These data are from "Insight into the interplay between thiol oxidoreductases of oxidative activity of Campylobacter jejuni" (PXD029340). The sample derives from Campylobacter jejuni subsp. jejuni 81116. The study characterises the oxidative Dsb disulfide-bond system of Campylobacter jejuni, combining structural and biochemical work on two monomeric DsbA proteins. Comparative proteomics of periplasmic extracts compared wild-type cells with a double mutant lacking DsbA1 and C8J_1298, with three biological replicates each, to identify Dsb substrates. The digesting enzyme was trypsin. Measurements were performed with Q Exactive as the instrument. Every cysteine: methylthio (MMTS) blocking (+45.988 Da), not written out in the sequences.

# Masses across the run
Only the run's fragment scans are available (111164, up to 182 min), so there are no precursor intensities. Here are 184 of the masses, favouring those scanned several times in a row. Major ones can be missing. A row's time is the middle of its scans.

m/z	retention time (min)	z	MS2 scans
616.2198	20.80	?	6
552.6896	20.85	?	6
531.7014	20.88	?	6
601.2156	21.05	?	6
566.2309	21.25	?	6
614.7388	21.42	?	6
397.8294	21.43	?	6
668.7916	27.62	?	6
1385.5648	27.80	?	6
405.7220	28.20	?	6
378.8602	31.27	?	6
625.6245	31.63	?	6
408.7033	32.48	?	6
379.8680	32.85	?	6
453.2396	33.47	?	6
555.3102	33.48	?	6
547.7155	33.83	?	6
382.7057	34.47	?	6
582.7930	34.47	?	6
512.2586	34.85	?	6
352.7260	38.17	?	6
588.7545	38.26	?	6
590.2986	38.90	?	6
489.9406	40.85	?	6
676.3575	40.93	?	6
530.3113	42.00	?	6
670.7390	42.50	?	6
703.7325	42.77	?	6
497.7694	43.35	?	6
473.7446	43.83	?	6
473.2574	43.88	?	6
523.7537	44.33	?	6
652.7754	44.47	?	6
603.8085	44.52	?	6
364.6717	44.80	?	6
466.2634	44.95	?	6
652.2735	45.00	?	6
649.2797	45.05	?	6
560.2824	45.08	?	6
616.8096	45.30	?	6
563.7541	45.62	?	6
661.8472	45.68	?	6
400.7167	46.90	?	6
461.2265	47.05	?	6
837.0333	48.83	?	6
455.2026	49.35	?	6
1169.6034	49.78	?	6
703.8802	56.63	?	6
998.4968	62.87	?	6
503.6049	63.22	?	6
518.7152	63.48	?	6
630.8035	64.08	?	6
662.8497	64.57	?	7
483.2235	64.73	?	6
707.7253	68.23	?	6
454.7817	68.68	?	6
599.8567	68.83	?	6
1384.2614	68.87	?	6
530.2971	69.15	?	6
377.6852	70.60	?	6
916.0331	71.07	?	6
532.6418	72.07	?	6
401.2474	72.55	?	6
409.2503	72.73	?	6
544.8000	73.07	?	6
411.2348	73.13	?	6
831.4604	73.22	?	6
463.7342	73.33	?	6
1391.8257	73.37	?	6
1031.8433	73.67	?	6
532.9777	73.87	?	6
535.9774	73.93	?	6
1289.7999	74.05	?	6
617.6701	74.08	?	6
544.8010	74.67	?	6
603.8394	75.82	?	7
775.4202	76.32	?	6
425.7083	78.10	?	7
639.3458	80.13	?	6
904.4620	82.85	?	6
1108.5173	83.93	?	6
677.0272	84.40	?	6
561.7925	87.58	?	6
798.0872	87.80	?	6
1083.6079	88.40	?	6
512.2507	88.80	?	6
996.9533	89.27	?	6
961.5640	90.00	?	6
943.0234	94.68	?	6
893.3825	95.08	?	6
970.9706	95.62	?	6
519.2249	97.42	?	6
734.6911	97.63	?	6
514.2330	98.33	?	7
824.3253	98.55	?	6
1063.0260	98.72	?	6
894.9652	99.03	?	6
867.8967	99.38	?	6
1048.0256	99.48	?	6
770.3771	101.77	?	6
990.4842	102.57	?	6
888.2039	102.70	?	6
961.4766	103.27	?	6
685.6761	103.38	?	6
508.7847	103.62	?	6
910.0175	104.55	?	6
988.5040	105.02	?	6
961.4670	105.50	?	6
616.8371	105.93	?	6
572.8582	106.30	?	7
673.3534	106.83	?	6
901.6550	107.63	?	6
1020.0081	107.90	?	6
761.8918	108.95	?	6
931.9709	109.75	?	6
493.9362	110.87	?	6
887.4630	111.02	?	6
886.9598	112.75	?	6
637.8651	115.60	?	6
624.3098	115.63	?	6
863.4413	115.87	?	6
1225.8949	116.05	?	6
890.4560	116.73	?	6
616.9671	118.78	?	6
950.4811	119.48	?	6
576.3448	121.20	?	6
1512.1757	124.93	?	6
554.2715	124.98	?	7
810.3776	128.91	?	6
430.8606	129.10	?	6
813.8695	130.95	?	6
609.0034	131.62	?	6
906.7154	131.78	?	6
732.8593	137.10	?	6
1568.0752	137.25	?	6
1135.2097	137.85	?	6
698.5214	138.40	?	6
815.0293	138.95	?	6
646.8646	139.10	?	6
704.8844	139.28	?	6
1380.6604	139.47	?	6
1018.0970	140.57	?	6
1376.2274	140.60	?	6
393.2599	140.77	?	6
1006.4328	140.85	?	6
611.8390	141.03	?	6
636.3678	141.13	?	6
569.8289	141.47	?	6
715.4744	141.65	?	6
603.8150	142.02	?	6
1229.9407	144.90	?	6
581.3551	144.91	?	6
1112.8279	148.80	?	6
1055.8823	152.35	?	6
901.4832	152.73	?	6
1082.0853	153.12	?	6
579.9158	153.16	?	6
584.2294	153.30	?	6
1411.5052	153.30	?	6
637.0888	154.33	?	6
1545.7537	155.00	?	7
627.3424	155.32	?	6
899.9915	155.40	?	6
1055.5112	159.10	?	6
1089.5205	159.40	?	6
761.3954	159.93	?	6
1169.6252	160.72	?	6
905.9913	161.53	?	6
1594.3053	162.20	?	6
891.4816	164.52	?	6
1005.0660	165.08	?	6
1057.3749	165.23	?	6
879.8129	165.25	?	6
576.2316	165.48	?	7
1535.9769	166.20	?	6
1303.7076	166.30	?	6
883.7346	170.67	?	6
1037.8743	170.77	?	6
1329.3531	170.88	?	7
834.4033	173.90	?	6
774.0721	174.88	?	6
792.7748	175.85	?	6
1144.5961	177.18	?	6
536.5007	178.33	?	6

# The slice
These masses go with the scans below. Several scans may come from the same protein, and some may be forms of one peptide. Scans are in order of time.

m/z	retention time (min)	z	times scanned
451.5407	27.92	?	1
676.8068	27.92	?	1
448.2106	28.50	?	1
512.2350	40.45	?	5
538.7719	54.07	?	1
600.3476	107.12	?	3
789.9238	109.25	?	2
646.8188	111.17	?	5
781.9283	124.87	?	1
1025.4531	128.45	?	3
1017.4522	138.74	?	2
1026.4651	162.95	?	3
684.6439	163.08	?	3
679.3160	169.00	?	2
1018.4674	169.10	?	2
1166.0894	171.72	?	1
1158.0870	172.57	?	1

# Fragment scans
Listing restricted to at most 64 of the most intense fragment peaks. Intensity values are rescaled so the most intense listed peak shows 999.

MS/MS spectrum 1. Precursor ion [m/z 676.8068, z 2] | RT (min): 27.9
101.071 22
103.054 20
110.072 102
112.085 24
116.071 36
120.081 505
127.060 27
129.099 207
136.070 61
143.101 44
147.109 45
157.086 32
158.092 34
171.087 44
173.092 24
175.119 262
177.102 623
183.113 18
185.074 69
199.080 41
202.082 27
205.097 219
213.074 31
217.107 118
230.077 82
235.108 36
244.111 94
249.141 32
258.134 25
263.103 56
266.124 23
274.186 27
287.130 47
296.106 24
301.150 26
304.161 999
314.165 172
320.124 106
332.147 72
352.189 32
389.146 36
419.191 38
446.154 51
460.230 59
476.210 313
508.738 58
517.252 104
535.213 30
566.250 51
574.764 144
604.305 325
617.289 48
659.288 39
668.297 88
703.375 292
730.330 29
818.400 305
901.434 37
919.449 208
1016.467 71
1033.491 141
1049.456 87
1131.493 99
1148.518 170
Leading candidate: GFDNTDVKGDER
Confidence: 99%
Interpreted peaks: 304.161: y2, 177.102: a2, 120.081: imm(F), 604.305: y5, 476.210: y4, 818.400: y7, 703.375: y6, 175.119: y1, 205.097: b2, 919.449: y8, 1148.518: y10, 574.764: y10²⁺, 1033.491: y9, 320.124: b3, 517.252: y9²⁺, 1131.493: y10-NH3, 668.297: prec-NH3²⁺, 1049.456: b10, 230.077: int. DN, 1016.467: y9-NH3, 460.230: y8²⁺, 508.738: y9-NH3²⁺, 263.103: int. FD, 566.250: y10-NH3²⁺, 446.154: int. DNTD, 419.191: y3, 901.434: y8-H2O, 235.108: int. FD-CO, 158.092: y1-NH3, 352.189: y6²⁺, 535.213: b5, 202.082: int. DN-CO, 301.150: int. KGD

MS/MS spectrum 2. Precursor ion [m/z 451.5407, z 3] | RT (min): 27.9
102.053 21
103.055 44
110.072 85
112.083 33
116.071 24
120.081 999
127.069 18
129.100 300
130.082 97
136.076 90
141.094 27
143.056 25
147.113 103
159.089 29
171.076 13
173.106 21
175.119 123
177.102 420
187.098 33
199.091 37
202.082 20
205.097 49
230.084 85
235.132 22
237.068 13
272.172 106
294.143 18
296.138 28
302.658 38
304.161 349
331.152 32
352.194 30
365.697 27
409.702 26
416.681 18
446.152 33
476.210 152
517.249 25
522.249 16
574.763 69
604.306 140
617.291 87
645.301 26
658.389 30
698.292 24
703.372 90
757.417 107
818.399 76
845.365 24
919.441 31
The same neutral mass as scan 1, in a different charge state and at about the same time. Recurring here: that scan's y4, y5, y6, y6²⁺, y7, y8, y9²⁺ and y10²⁺.
Leading candidate: GFDNTDVKGDER
Confidence: 99%
Interpreted peaks: 120.081: imm(F), 177.102: a2, 304.161: y2, 476.210: y4, 604.306: y5, 175.119: y1, 703.372: y6, 818.399: y7, 574.763: y10²⁺, 205.097: b2, 302.658: y5²⁺, 446.152: int. DNTD, 919.441: y8, 352.194: y6²⁺, 409.702: y7²⁺, 517.249: y9²⁺, 294.143: y5-NH3²⁺

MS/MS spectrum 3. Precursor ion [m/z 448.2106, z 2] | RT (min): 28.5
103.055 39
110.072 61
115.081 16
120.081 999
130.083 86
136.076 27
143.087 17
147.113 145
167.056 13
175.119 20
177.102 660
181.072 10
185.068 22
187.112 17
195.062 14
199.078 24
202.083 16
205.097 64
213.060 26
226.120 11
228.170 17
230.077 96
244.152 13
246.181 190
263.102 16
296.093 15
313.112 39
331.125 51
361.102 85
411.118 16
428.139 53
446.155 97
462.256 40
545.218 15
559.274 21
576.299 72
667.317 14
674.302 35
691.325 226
Against scan 1, this peptide measures about 457.19 Da lighter. Recurring here: scan 1's b2. Moved by the same mass: that scan's y5 to 147.113 (y1 here), y6 to 246.181 (y2 here), y8 to 462.256 (y4 here), y9 to 576.299 (y5 here), y10 to 691.325 (y6 here).
Leading candidate: GFDNTDVK
Confidence: 99%
Interpreted peaks: 120.081: imm(F), 177.102: a2, 691.325: y6, 246.181: y2, 147.113: y1, 446.155: int. DNTD, 230.077: int. DN, 576.299: y5, 205.097: b2, 331.125: int. DNT, 462.256: y4, 313.112: int. DNT-H2O, 674.302: y6-NH3, 559.274: y5-NH3, 228.170: y2-H2O, 263.102: int. FD, 202.083: int. DN-CO

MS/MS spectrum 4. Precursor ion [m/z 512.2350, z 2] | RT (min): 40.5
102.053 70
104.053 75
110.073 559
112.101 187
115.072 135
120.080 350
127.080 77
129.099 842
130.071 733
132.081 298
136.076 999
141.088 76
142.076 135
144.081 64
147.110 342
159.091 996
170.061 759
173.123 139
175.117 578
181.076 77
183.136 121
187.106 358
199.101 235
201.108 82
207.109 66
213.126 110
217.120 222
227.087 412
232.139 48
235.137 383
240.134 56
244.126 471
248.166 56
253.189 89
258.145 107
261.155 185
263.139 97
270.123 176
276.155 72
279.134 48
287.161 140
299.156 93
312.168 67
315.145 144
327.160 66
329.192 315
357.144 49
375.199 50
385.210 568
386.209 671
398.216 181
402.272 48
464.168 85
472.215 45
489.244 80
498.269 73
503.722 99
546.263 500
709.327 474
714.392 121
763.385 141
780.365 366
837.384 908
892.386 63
Leading candidate: WGAYGNAER
Confidence: 99%
Interpreted peaks: 136.076: imm(Y), 159.091: imm(W), 837.384: y8, 175.117: y1, 546.263: y5, 709.327: y6, 780.365: y7, 315.145: b3, 503.722: prec-NH3²⁺, 489.244: y4, 375.199: y3, 472.215: y4-NH3

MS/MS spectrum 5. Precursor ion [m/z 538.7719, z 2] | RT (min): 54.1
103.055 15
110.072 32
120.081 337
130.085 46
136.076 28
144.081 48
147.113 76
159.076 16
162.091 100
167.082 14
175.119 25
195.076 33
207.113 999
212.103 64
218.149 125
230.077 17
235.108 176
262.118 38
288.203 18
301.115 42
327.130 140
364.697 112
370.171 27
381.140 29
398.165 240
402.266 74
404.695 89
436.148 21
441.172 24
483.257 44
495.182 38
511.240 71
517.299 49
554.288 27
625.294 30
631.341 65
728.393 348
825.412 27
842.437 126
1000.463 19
Leading candidate: SFNPNDAIAK
Confidence: 99%
Interpreted peaks: 207.113: a2, 728.393: y7, 120.081: imm(F), 398.165: int. PNDA, 235.108: b2, 327.130: int. PND, 842.437: y8, 218.149: y2, 364.697: y7²⁺, 147.113: y1, 402.266: y4, 631.341: y6, 212.103: int. NP, 517.299: y5, 130.085: y1-NH3, 301.115: int. NDA, 262.118: int. FN, 825.412: y8-NH3, 441.172: int. NPND, 230.077: int. ND

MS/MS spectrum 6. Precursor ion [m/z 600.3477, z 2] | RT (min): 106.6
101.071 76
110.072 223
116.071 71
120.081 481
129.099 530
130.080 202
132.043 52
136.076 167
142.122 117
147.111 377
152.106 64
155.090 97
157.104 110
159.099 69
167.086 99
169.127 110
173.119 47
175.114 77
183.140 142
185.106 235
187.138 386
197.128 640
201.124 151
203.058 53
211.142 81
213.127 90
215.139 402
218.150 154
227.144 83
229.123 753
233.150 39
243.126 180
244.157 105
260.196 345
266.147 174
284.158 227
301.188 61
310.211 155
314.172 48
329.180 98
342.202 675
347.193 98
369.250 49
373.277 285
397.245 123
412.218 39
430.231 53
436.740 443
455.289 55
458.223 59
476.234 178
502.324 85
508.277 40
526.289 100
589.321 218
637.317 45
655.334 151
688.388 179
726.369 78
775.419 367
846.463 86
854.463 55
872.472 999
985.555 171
Leading candidate: LTLPSVLEEAK
Confidence: 99%
Interpreted peaks: 872.472: y8, 342.202: int. VLE, 197.128: b2-H2O, 436.740: y8²⁺, 215.139: b2, 147.111: y1, 775.419: y7, 284.158: int. PSV, 589.321: y5, 688.388: y6, 476.234: y4, 266.147: int. PSV-H2O, 985.555: y9, 310.211: b3-H2O, 218.150: y2, 201.124: y2-NH3, 655.334: int. PSVLEE, 397.245: int. LPSV, 526.289: int. PSVLE, 347.193: y3, 329.180: y3-H2O, 458.223: y4-H2O, 854.463: y8-H2O

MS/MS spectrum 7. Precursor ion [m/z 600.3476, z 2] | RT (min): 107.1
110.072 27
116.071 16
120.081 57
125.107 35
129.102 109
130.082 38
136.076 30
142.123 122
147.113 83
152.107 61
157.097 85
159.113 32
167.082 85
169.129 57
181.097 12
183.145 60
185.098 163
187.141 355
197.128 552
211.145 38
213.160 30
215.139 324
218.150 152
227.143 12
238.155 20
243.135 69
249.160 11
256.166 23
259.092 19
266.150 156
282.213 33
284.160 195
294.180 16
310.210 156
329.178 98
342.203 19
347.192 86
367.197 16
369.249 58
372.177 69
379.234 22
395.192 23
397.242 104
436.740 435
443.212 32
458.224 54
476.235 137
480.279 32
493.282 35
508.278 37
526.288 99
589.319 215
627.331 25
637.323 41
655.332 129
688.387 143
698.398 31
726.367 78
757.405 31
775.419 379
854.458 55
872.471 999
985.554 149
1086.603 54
The same precursor as scan 6. The peaks in common include that scan's y3, y4, y5, y6, y7, y8, y8²⁺ and y9.
Leading candidate: LTLPSVLEEAK
Confidence: 99%
Interpreted peaks: 872.471: y8, 197.128: b2-H2O, 436.740: y8²⁺, 775.419: y7, 215.139: b2, 589.319: y5, 284.160: int. PSV, 310.210: b3-H2O, 266.150: int. PSV-H2O, 218.150: y2, 985.554: y9, 688.387: y6, 476.235: y4, 655.332: int. PSVLEE, 129.102: y1-H2O, 397.242: int. LPSV, 526.288: int. PSVLE, 329.178: y3-H2O, 347.192: y3, 147.113: y1, 243.135: int. LE, 372.177: int. LEE, 854.458: y8-H2O, 458.224: y4-H2O, 1086.603: y10, 211.145: int. LP, 493.282: y9²⁺, 443.212: int. LEEA, 757.405: y7-H2O, 213.160: int. VL, 259.092: int. EE, 342.203: int. VLE

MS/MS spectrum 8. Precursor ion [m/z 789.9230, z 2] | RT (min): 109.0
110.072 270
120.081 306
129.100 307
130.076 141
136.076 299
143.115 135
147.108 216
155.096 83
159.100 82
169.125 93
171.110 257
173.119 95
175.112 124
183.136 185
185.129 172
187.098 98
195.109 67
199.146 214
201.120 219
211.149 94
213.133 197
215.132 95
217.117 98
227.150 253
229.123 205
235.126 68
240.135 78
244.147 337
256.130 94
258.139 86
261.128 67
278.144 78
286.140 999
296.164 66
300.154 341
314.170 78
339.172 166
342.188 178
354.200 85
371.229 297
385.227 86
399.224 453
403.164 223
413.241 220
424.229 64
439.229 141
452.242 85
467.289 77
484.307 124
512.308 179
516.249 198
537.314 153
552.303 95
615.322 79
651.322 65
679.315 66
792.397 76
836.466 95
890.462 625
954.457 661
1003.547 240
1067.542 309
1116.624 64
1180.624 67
Leading candidate: VADLILPSAM[Oxidation]IYEK
Confidence: 90%
Interpreted peaks: 286.140: b3, 954.457: y8, 890.462: y8-CH4SO, 399.224: b4, 300.154: int. ADL, 1067.542: y9, 136.076: imm(Y), 371.229: a4, 171.110: b2, 1003.547: y9-CH4SO, 403.164: int. PSAM[Oxidation], 413.241: int. ADLI, 516.249: int. PSAM[Oxidation]I, 512.308: b5, 552.303: y4, 256.130: int. PSA, 1180.624: y10, 679.315: int. PSAM[Oxidation]IY, 1116.624: y10-CH4SO

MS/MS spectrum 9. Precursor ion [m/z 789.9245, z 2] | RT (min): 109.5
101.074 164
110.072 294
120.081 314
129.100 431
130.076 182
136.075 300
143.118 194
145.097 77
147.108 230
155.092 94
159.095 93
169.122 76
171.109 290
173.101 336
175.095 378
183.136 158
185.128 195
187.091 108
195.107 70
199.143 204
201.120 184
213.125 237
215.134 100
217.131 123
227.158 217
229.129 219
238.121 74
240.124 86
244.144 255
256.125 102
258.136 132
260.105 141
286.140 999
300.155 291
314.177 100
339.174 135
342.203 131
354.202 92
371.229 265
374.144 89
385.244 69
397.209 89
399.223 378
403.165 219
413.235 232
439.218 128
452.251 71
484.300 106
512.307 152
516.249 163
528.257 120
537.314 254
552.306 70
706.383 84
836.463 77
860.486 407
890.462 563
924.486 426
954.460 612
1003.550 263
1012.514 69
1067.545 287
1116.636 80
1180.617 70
Same precursor as scan 8. Shared peaks include that scan's b3, b4, b5, y4, y8, y9 and y10.
Leading candidate: VADLILPSAM[Oxidation]IYEK
Confidence: 90%
Interpreted peaks: 286.140: b3, 954.460: y8, 890.462: y8-CH4SO, 399.223: b4, 136.075: imm(Y), 300.155: int. ADL, 1067.545: y9, 371.229: a4, 1003.550: y9-CH4SO, 403.165: int. PSAM[Oxidation], 143.118: a2, 516.249: int. PSAM[Oxidation]I, 512.307: b5, 342.203: int. DLI, 439.218: y3, 1116.636: y10-CH4SO, 1180.617: y10, 552.306: y4

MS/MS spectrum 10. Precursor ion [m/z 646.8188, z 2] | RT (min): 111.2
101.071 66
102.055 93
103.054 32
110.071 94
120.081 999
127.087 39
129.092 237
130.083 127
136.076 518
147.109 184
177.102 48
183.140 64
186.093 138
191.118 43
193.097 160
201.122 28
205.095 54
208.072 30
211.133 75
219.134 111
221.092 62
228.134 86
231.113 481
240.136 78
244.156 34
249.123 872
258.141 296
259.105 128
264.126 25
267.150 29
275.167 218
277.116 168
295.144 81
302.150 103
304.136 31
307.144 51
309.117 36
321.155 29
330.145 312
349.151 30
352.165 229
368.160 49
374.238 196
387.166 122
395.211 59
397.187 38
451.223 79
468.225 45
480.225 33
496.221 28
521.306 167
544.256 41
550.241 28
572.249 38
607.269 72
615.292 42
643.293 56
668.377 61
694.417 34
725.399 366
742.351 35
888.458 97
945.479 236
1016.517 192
Leading candidate: EFAGYGFFVQK
Confidence: 99%
Interpreted peaks: 120.081: imm(F), 249.123: a2, 136.076: imm(Y), 725.399: y6, 330.145: b3-H2O, 258.141: y2-NH3, 945.479: y8, 352.165: int. GFF, 275.167: y2, 374.238: y3, 1016.517: y9, 277.116: b2, 521.306: y4, 193.097: int. GY-CO, 259.105: b2-H2O, 387.166: b4-H2O, 888.458: y7, 102.055: a1, 228.134: int. VQ, 295.144: int. FF, 101.071: imm(Q), 221.092: int. GY, 668.377: y5, 205.095: int. GF, 368.160: int. YGF, 177.102: int. GF-CO, 349.151: int. AGYG, 267.150: int. FF-CO

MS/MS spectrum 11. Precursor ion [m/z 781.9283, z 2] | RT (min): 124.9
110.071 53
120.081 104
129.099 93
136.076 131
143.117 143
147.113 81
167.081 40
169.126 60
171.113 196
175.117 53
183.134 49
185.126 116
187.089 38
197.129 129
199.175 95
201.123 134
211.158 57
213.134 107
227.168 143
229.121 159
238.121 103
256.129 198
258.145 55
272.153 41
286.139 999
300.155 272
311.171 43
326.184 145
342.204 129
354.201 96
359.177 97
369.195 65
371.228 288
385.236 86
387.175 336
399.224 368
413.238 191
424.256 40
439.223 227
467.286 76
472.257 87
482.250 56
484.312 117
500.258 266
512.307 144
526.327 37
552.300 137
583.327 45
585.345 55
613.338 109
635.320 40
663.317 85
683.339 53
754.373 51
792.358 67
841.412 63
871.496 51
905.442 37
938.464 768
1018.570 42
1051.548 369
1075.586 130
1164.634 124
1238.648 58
Relative to scan 8, the neutral mass is about 15.99 Da lighter. Shared peaks include that scan's b2, b3, b4, b5 and y4. Moved by the same mass: scan 8's y8 to 938.464, y9 to 1051.548, y10 to 1164.634.
Leading candidate: VADLILPSAMIYEK
Confidence: 99%
Interpreted peaks: 286.139: b3, 938.464: y8, 1051.548: y9, 399.224: b4, 371.228: a4, 300.155: int. ADL, 439.223: y3, 256.129: int. PSA, 171.113: b2, 413.238: int. ADLI, 512.307: b5, 143.117: a2, 552.300: y4, 136.076: imm(Y), 342.204: int. DLI, 1164.634: y10, 484.312: a5, 238.121: int. PSA-H2O, 663.317: int. PSAMIY, 147.113: y1, 841.412: y7, 258.145: a3, 683.339: y5, 754.373: y6

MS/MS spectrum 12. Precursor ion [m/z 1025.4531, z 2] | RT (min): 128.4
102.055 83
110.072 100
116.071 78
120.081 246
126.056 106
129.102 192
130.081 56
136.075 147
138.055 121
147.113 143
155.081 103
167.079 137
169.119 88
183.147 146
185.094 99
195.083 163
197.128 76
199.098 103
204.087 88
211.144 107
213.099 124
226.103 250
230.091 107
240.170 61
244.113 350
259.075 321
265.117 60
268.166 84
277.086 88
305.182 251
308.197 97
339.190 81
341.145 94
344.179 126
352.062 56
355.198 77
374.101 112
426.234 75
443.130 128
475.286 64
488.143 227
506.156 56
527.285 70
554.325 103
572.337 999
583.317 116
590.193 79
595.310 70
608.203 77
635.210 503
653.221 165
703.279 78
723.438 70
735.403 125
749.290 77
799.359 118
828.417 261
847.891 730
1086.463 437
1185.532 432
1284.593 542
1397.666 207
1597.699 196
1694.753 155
Leading candidate: EM[Oxidation]DNFIVVSDCYPGISAK
Confidence: 99%
Interpreted peaks: 572.337: y6, 1284.593: y12, 635.210: b5-H2O, 1086.463: y10, 1185.532: y11, 259.075: b2-H2O, 305.182: y3, 120.081: imm(F), 488.143: b4-H2O, 1397.666: y13, 129.102: y1-H2O, 653.221: b5, 136.075: imm(Y), 147.113: y1, 735.403: y7, 374.101: b3-H2O, 155.081: int. PG, 554.325: y6-H2O, 277.086: b2, 268.166: int. PGI, 102.055: a1, 355.198: int. PGIS, 749.290: b6-NH3, 426.234: int. PGISA, 475.286: y5, 352.062: int. SDC, 506.156: b4

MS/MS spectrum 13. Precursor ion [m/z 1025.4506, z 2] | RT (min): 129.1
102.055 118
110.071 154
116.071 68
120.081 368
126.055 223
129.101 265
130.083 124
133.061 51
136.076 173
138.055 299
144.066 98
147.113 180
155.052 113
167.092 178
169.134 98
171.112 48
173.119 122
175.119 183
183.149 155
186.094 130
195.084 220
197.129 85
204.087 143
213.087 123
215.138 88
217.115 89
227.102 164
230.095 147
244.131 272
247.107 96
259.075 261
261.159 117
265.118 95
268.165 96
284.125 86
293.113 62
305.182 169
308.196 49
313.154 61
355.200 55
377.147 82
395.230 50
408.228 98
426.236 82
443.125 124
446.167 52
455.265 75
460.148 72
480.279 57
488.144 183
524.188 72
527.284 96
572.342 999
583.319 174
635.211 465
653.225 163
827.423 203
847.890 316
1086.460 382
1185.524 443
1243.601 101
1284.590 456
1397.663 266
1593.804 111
The same precursor as scan 12. The peaks in common include that scan's b5, y1, y3, y6, y10, y11, y12 and y13.
Leading candidate: EM[Oxidation]DNFIVVSDCYPGISAK
Confidence: 90%
Interpreted peaks: 572.342: y6, 635.211: b5-H2O, 1284.590: y12, 1185.524: y11, 1086.460: y10, 120.081: imm(F), 1397.663: y13, 129.101: y1-H2O, 259.075: b2-H2O, 488.144: b4-H2O, 147.113: y1, 136.076: imm(Y), 305.182: y3, 653.225: b5, 213.087: b2-CH4SO, 102.055: a1, 261.159: int. FI, 268.165: int. PGI, 377.147: int. DNF, 426.236: int. PGISA, 355.200: int. PGIS, 171.112: int. GI

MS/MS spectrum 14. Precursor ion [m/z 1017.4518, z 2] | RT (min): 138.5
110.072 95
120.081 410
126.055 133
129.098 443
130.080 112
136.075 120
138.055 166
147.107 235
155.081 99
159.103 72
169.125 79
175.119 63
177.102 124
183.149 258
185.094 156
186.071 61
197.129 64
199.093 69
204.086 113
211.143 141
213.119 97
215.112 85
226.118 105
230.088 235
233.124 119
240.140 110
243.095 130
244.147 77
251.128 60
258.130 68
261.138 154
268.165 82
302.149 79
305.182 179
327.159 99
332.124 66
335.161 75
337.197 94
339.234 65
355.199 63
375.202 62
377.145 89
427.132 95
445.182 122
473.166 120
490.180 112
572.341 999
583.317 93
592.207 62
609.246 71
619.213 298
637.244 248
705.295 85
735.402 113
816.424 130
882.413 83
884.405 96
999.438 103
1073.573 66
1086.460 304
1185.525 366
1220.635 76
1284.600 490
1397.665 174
Compared with scan 13, the neutral mass is about 16.00 Da lighter. Recurring here: scan 13's y3, y6, y10, y11, y12 and y13.
Leading candidate: EMDNFIVVSDCYPGISAK
Confidence: 99%
Interpreted peaks: 572.341: y6, 1284.600: y12, 120.081: imm(F), 1185.525: y11, 1086.460: y10, 619.213: b5-H2O, 305.182: y3, 1397.665: y13, 136.075: imm(Y), 735.402: y7, 999.438: y9, 884.405: y8, 377.145: int. DNF, 268.165: int. PGI, 355.199: int. PGIS, 375.202: int. NFI

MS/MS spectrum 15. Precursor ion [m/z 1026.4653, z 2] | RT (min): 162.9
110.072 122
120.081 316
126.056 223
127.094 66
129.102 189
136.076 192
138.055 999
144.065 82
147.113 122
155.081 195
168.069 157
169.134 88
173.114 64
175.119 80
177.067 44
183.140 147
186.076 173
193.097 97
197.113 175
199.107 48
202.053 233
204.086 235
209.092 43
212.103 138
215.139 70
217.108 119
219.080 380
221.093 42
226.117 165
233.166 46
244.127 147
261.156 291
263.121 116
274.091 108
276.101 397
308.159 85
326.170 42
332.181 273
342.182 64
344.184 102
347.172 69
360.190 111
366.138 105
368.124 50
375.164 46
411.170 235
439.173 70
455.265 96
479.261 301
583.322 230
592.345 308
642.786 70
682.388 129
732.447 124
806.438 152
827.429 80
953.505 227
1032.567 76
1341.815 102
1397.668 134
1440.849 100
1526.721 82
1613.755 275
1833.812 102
Leading candidate: AM[Oxidation]GYSEDDTLFDVLFANK
Confidence: 99%
Interpreted peaks: 276.101: b3, 219.080: b2, 120.081: imm(F), 592.345: y5, 479.261: y4, 261.156: y2, 1613.755: y14, 953.505: y8, 155.081: b2-CH4SO, 136.076: imm(Y), 129.102: y1-H2O, 806.438: y7, 244.127: y2-NH3, 212.103: b3-CH4SO, 147.113: y1, 1526.721: y13, 368.124: int. M[Oxidation]GY, 375.164: b4-CH4SO

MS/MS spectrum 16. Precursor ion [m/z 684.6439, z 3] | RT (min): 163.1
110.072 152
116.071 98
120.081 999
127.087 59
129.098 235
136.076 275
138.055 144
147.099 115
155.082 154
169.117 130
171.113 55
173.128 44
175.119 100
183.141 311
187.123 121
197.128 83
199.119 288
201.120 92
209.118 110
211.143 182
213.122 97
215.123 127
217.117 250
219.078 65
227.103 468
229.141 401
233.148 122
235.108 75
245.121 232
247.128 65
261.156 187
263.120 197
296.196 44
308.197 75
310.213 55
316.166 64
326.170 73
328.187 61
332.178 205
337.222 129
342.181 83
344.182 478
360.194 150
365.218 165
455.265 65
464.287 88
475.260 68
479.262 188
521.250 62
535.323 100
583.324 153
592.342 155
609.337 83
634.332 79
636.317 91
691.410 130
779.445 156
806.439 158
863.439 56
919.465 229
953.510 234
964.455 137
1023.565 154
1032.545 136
Same neutral mass as scan 15, in a different charge state and at about the same time. The peaks in common include that scan's b2, y2, y4, y5, y7 and y8.
Leading candidate: AM[Oxidation]GYSEDDTLFDVLFANK
Confidence: 90%
Interpreted peaks: 120.081: imm(F), 136.076: imm(Y), 953.510: y8, 479.262: y4, 261.156: y2, 806.439: y7, 592.342: y5, 155.082: b2-CH4SO, 691.410: y6, 219.078: b2, 328.187: int. DVL

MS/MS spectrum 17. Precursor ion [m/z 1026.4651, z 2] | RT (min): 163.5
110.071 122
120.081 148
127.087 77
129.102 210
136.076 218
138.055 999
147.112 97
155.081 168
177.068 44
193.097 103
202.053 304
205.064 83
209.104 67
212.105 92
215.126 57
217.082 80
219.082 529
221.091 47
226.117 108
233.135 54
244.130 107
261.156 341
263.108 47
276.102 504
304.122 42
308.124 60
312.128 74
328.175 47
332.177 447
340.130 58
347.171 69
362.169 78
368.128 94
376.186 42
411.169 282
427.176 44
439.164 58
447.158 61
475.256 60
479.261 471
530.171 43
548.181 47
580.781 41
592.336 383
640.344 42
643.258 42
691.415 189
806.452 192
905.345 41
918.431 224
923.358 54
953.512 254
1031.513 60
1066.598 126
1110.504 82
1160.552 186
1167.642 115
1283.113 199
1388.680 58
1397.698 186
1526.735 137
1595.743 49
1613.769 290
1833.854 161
Same precursor as scan 15. Recurring here: that scan's b3, y1, y2, y4, y7, y8, y13 and y14.
Leading candidate: AM[Oxidation]GYSEDDTLFDVLFANK
Confidence: 99%
Interpreted peaks: 219.082: b2, 276.102: b3, 479.261: y4, 261.156: y2, 1613.769: y14, 411.169: a4, 953.512: y8, 136.076: imm(Y), 129.102: y1-H2O, 806.452: y7, 691.415: y6, 1397.698: y12, 155.081: b2-CH4SO, 1833.854: y16, 120.081: imm(F), 1526.735: y13, 1066.598: y9, 1167.642: y10, 244.130: y2-NH3, 193.097: int. GY-CO, 147.112: y1, 368.128: int. M[Oxidation]GY, 212.105: b3-CH4SO, 205.064: int. M[Oxidation]G, 217.082: int. SE, 362.169: int. FDV, 308.124: int. GYS, 475.256: int. LFDV, 439.164: b4, 1595.743: y14-H2O, 221.091: int. GY, 177.068: int. M[Oxidation]G-CO, 376.186: int. LFD

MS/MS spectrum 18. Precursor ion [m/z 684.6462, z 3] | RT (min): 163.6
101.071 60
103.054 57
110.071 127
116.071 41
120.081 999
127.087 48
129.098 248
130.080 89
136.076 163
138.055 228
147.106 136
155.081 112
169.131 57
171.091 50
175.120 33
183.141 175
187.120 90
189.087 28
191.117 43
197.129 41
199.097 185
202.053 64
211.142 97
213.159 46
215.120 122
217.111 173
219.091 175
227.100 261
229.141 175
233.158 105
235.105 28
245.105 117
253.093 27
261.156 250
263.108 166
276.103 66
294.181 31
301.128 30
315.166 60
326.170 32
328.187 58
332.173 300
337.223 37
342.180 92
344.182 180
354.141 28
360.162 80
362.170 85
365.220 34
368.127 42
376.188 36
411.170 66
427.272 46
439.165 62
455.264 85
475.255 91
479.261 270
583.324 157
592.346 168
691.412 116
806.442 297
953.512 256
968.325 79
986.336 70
Same neutral mass as scan 15, at another charge. Recurring here: scan 15's b3, y2, y4, y5, y7 and y8.
Leading candidate: AM[Oxidation]GYSEDDTLFDVLFANK
Confidence: 99%
Interpreted peaks: 120.081: imm(F), 806.442: y7, 479.261: y4, 953.512: y8, 261.156: y2, 592.346: y5, 136.076: imm(Y), 691.412: y6, 155.081: b2-CH4SO, 475.255: int. LFDV, 362.170: int. FDV, 968.325: b9-H2O, 986.336: b9, 276.103: b3, 411.170: a4, 439.165: b4, 315.166: y3-NH3, 328.187: int. DVL, 368.127: int. M[Oxidation]GY, 376.188: int. LFD

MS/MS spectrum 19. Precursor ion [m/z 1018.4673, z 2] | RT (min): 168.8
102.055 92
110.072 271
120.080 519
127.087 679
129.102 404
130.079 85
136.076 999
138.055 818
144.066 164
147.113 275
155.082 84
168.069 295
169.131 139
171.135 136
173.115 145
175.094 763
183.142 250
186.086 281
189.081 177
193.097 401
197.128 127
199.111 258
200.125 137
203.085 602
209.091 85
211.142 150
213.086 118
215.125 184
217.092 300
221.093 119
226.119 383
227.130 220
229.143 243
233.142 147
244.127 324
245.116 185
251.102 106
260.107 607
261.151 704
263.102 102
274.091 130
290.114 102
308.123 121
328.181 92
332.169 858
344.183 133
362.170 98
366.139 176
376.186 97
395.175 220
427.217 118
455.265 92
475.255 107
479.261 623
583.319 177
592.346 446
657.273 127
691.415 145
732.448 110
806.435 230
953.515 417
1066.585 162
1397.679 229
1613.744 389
Against scan 16, this peptide measures about 15.99 Da lighter. Shared peaks include that scan's y2, y4, y5, y6, y7 and y8. Shifted by that mass: that scan's b2 to 203.085.
Leading candidate: AMGYSEDDTLFDVLFANK
Confidence: 99%
Interpreted peaks: 136.076: imm(Y), 261.151: y2, 479.261: y4, 260.107: b3, 203.085: b2, 120.080: imm(F), 592.346: y5, 953.515: y8, 129.102: y1-H2O, 1613.744: y14, 244.127: y2-NH3, 147.113: y1, 806.435: y7, 1397.679: y12, 1066.585: y9, 691.415: y6, 308.123: int. GYS, 475.255: int. LFDV, 290.114: int. GYS-H2O, 362.170: int. FDV, 376.186: int. LFD, 102.055: imm(E)

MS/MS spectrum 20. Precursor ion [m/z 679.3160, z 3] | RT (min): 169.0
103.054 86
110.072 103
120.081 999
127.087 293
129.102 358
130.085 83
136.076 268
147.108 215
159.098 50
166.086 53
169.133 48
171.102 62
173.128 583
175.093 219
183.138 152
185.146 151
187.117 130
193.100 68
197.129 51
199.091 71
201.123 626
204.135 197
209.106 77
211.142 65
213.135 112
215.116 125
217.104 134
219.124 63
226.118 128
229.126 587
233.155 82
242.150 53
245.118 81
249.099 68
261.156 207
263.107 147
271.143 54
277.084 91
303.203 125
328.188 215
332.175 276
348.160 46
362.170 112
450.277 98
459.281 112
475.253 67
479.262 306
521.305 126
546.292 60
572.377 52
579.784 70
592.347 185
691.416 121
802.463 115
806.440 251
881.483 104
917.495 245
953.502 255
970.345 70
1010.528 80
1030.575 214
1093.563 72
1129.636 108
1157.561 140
The same neutral mass as scan 19, at another charge and at about the same time. Recurring here: that scan's y2, y4, y5, y6, y7 and y8.
Leading candidate: AMGYSEDDTLFDVLFANK
Confidence: 90%
Interpreted peaks: 120.081: imm(F), 129.102: y1-H2O, 479.262: y4, 136.076: imm(Y), 953.502: y8, 806.440: y7, 175.093: a2, 328.188: int. DVL, 261.156: y2, 592.347: y5, 691.416: y6, 362.170: int. FDV, 130.085: y1-NH3, 970.345: b9, 475.253: int. LFDV

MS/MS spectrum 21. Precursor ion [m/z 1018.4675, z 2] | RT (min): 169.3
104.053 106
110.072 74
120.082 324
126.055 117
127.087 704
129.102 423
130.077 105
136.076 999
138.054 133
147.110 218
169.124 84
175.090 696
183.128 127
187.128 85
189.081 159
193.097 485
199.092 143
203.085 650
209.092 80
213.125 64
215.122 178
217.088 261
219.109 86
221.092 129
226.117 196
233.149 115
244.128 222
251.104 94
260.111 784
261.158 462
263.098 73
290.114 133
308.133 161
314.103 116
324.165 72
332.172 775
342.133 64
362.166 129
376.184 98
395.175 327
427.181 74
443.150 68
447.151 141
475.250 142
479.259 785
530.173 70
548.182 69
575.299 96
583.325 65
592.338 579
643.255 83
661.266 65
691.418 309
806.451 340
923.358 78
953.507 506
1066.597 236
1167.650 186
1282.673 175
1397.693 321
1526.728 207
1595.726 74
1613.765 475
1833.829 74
Same precursor as scan 19. Shared peaks include that scan's y4, y5, y6, y7, y8, y9, y12 and y14.
Leading candidate: AMGYSEDDTLFDVLFANK
Confidence: 99%
Interpreted peaks: 136.076: imm(Y), 479.259: y4, 260.111: b3, 175.090: a2, 203.085: b2, 592.338: y5, 953.507: y8, 193.097: int. GY-CO, 1613.765: y14, 261.158: y2, 129.102: y1-H2O, 806.451: y7, 120.082: imm(F), 1397.693: y12, 691.418: y6, 1066.597: y9, 244.128: y2-NH3, 147.110: y1, 1526.728: y13, 1167.650: y10, 1282.673: y11, 221.092: int. GY, 104.053: imm(M), 376.184: int. LFD, 251.104: int. YS, 1833.829: y16

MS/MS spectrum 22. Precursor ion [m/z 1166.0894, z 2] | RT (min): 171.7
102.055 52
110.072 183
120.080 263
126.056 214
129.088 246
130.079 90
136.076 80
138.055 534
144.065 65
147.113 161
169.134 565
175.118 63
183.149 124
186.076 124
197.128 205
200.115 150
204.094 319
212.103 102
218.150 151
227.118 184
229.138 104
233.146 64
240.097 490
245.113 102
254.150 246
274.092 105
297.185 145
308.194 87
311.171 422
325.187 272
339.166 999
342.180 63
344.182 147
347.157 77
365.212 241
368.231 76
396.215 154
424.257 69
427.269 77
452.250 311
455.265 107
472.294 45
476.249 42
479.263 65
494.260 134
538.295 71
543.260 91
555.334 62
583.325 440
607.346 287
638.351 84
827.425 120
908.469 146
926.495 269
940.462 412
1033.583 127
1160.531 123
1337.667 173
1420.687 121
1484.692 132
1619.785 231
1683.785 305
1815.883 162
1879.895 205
Leading candidate: [Gln->pyro-Glu]-QQVLPVGAAM[Oxidation]SDTWQILEFAK
Confidence: 99%
Interpreted peaks: 339.166: b3, 240.097: b2, 311.171: a3, 940.462: y17²⁺, 452.250: b4, 1683.785: y15, 607.346: y5, 325.187: int. PVGA, 120.080: imm(F), 254.150: int. PVG, 365.212: y3, 1879.895: y17, 1337.667: y11, 147.113: y1, 218.150: y2, 908.469: y17-CH4SO²⁺, 494.260: y4, 1484.692: y12, 212.103: a2, 543.260: int. PVGAAM[Oxidation], 424.257: a4, 102.055: imm(E), 476.249: y4-H2O

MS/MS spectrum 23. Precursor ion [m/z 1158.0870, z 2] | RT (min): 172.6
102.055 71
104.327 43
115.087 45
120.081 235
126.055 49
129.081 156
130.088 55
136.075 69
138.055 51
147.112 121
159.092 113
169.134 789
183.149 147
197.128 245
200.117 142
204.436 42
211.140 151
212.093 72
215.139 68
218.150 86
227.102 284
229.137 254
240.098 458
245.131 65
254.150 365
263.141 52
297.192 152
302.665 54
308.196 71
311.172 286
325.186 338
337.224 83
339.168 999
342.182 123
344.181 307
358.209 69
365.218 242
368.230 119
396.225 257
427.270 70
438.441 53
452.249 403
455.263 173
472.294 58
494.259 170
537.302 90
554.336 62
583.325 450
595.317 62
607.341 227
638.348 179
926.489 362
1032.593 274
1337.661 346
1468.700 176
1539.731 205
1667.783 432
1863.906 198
Compared with scan 22, this peptide measures about 16.00 Da lighter. Recurring here: scan 22's b3, b4, y1, y2, y3, y4, y5 and y11. Shifted by that mass: scan 22's y12 to 1468.700, y15 to 1667.783, y17 to 1863.906.
Leading candidate: [Gln->pyro-Glu]-QQVLPVGAAMSDTWQILEFAK
Confidence: 99%
Interpreted peaks: 339.168: b3, 169.134: int. PV-CO, 240.098: b2, 1667.783: y15, 452.249: b4, 254.150: int. PVG, 1337.661: y11, 325.186: int. PVGA, 311.172: a3, 396.225: int. PVGAA, 197.128: int. PV, 365.218: y3, 120.081: imm(F), 607.341: y5, 1539.731: y13, 1863.906: y17, 1468.700: y12, 494.259: y4, 147.112: y1, 159.092: imm(W), 218.150: y2, 102.055: imm(E), 130.088: y1-NH3

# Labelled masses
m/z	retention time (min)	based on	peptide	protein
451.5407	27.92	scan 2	GFDNTDVKGDER	napA
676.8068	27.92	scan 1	GFDNTDVKGDER	napA
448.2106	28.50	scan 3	GFDNTDVK	napA
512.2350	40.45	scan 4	WGAYGNAER	napA
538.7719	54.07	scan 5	SFNPNDAIAK	napA
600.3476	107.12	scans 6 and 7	LTLPSVLEEAK	napA
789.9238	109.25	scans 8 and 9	VADLILPSAM[Oxidation]IYEK	napA
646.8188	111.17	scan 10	EFAGYGFFVQK	napA
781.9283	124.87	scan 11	VADLILPSAMIYEK	napA
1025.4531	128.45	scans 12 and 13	EM[Oxidation]DNFIVVSDCYPGISAK	napA
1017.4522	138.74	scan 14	EMDNFIVVSDCYPGISAK	napA
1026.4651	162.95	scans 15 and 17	AM[Oxidation]GYSEDDTLFDVLFANK	napA
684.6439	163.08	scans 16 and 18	AM[Oxidation]GYSEDDTLFDVLFANK	napA
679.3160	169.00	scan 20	AMGYSEDDTLFDVLFANK	napA
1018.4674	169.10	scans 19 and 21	AMGYSEDDTLFDVLFANK	napA
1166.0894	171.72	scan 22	[Gln->pyro-Glu]-QQVLPVGAAM[Oxidation]SDTWQILEFAK	napA
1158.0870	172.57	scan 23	[Gln->pyro-Glu]-QQVLPVGAAMSDTWQILEFAK	napA

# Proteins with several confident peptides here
- Scans 1, 2, 3, 4, 5, 6, 7, 8, 9, 10, 11, 12, 13, 14, 15, 16, 17, 18, 19, 20, 21, 22 and 23: 10 peptides of Periplasmic nitrate reductase (napA, A8FLJ3). These scans cover residues 544-584, 591-611, 628-656, 660-681 and 690-700 of its 924 residues.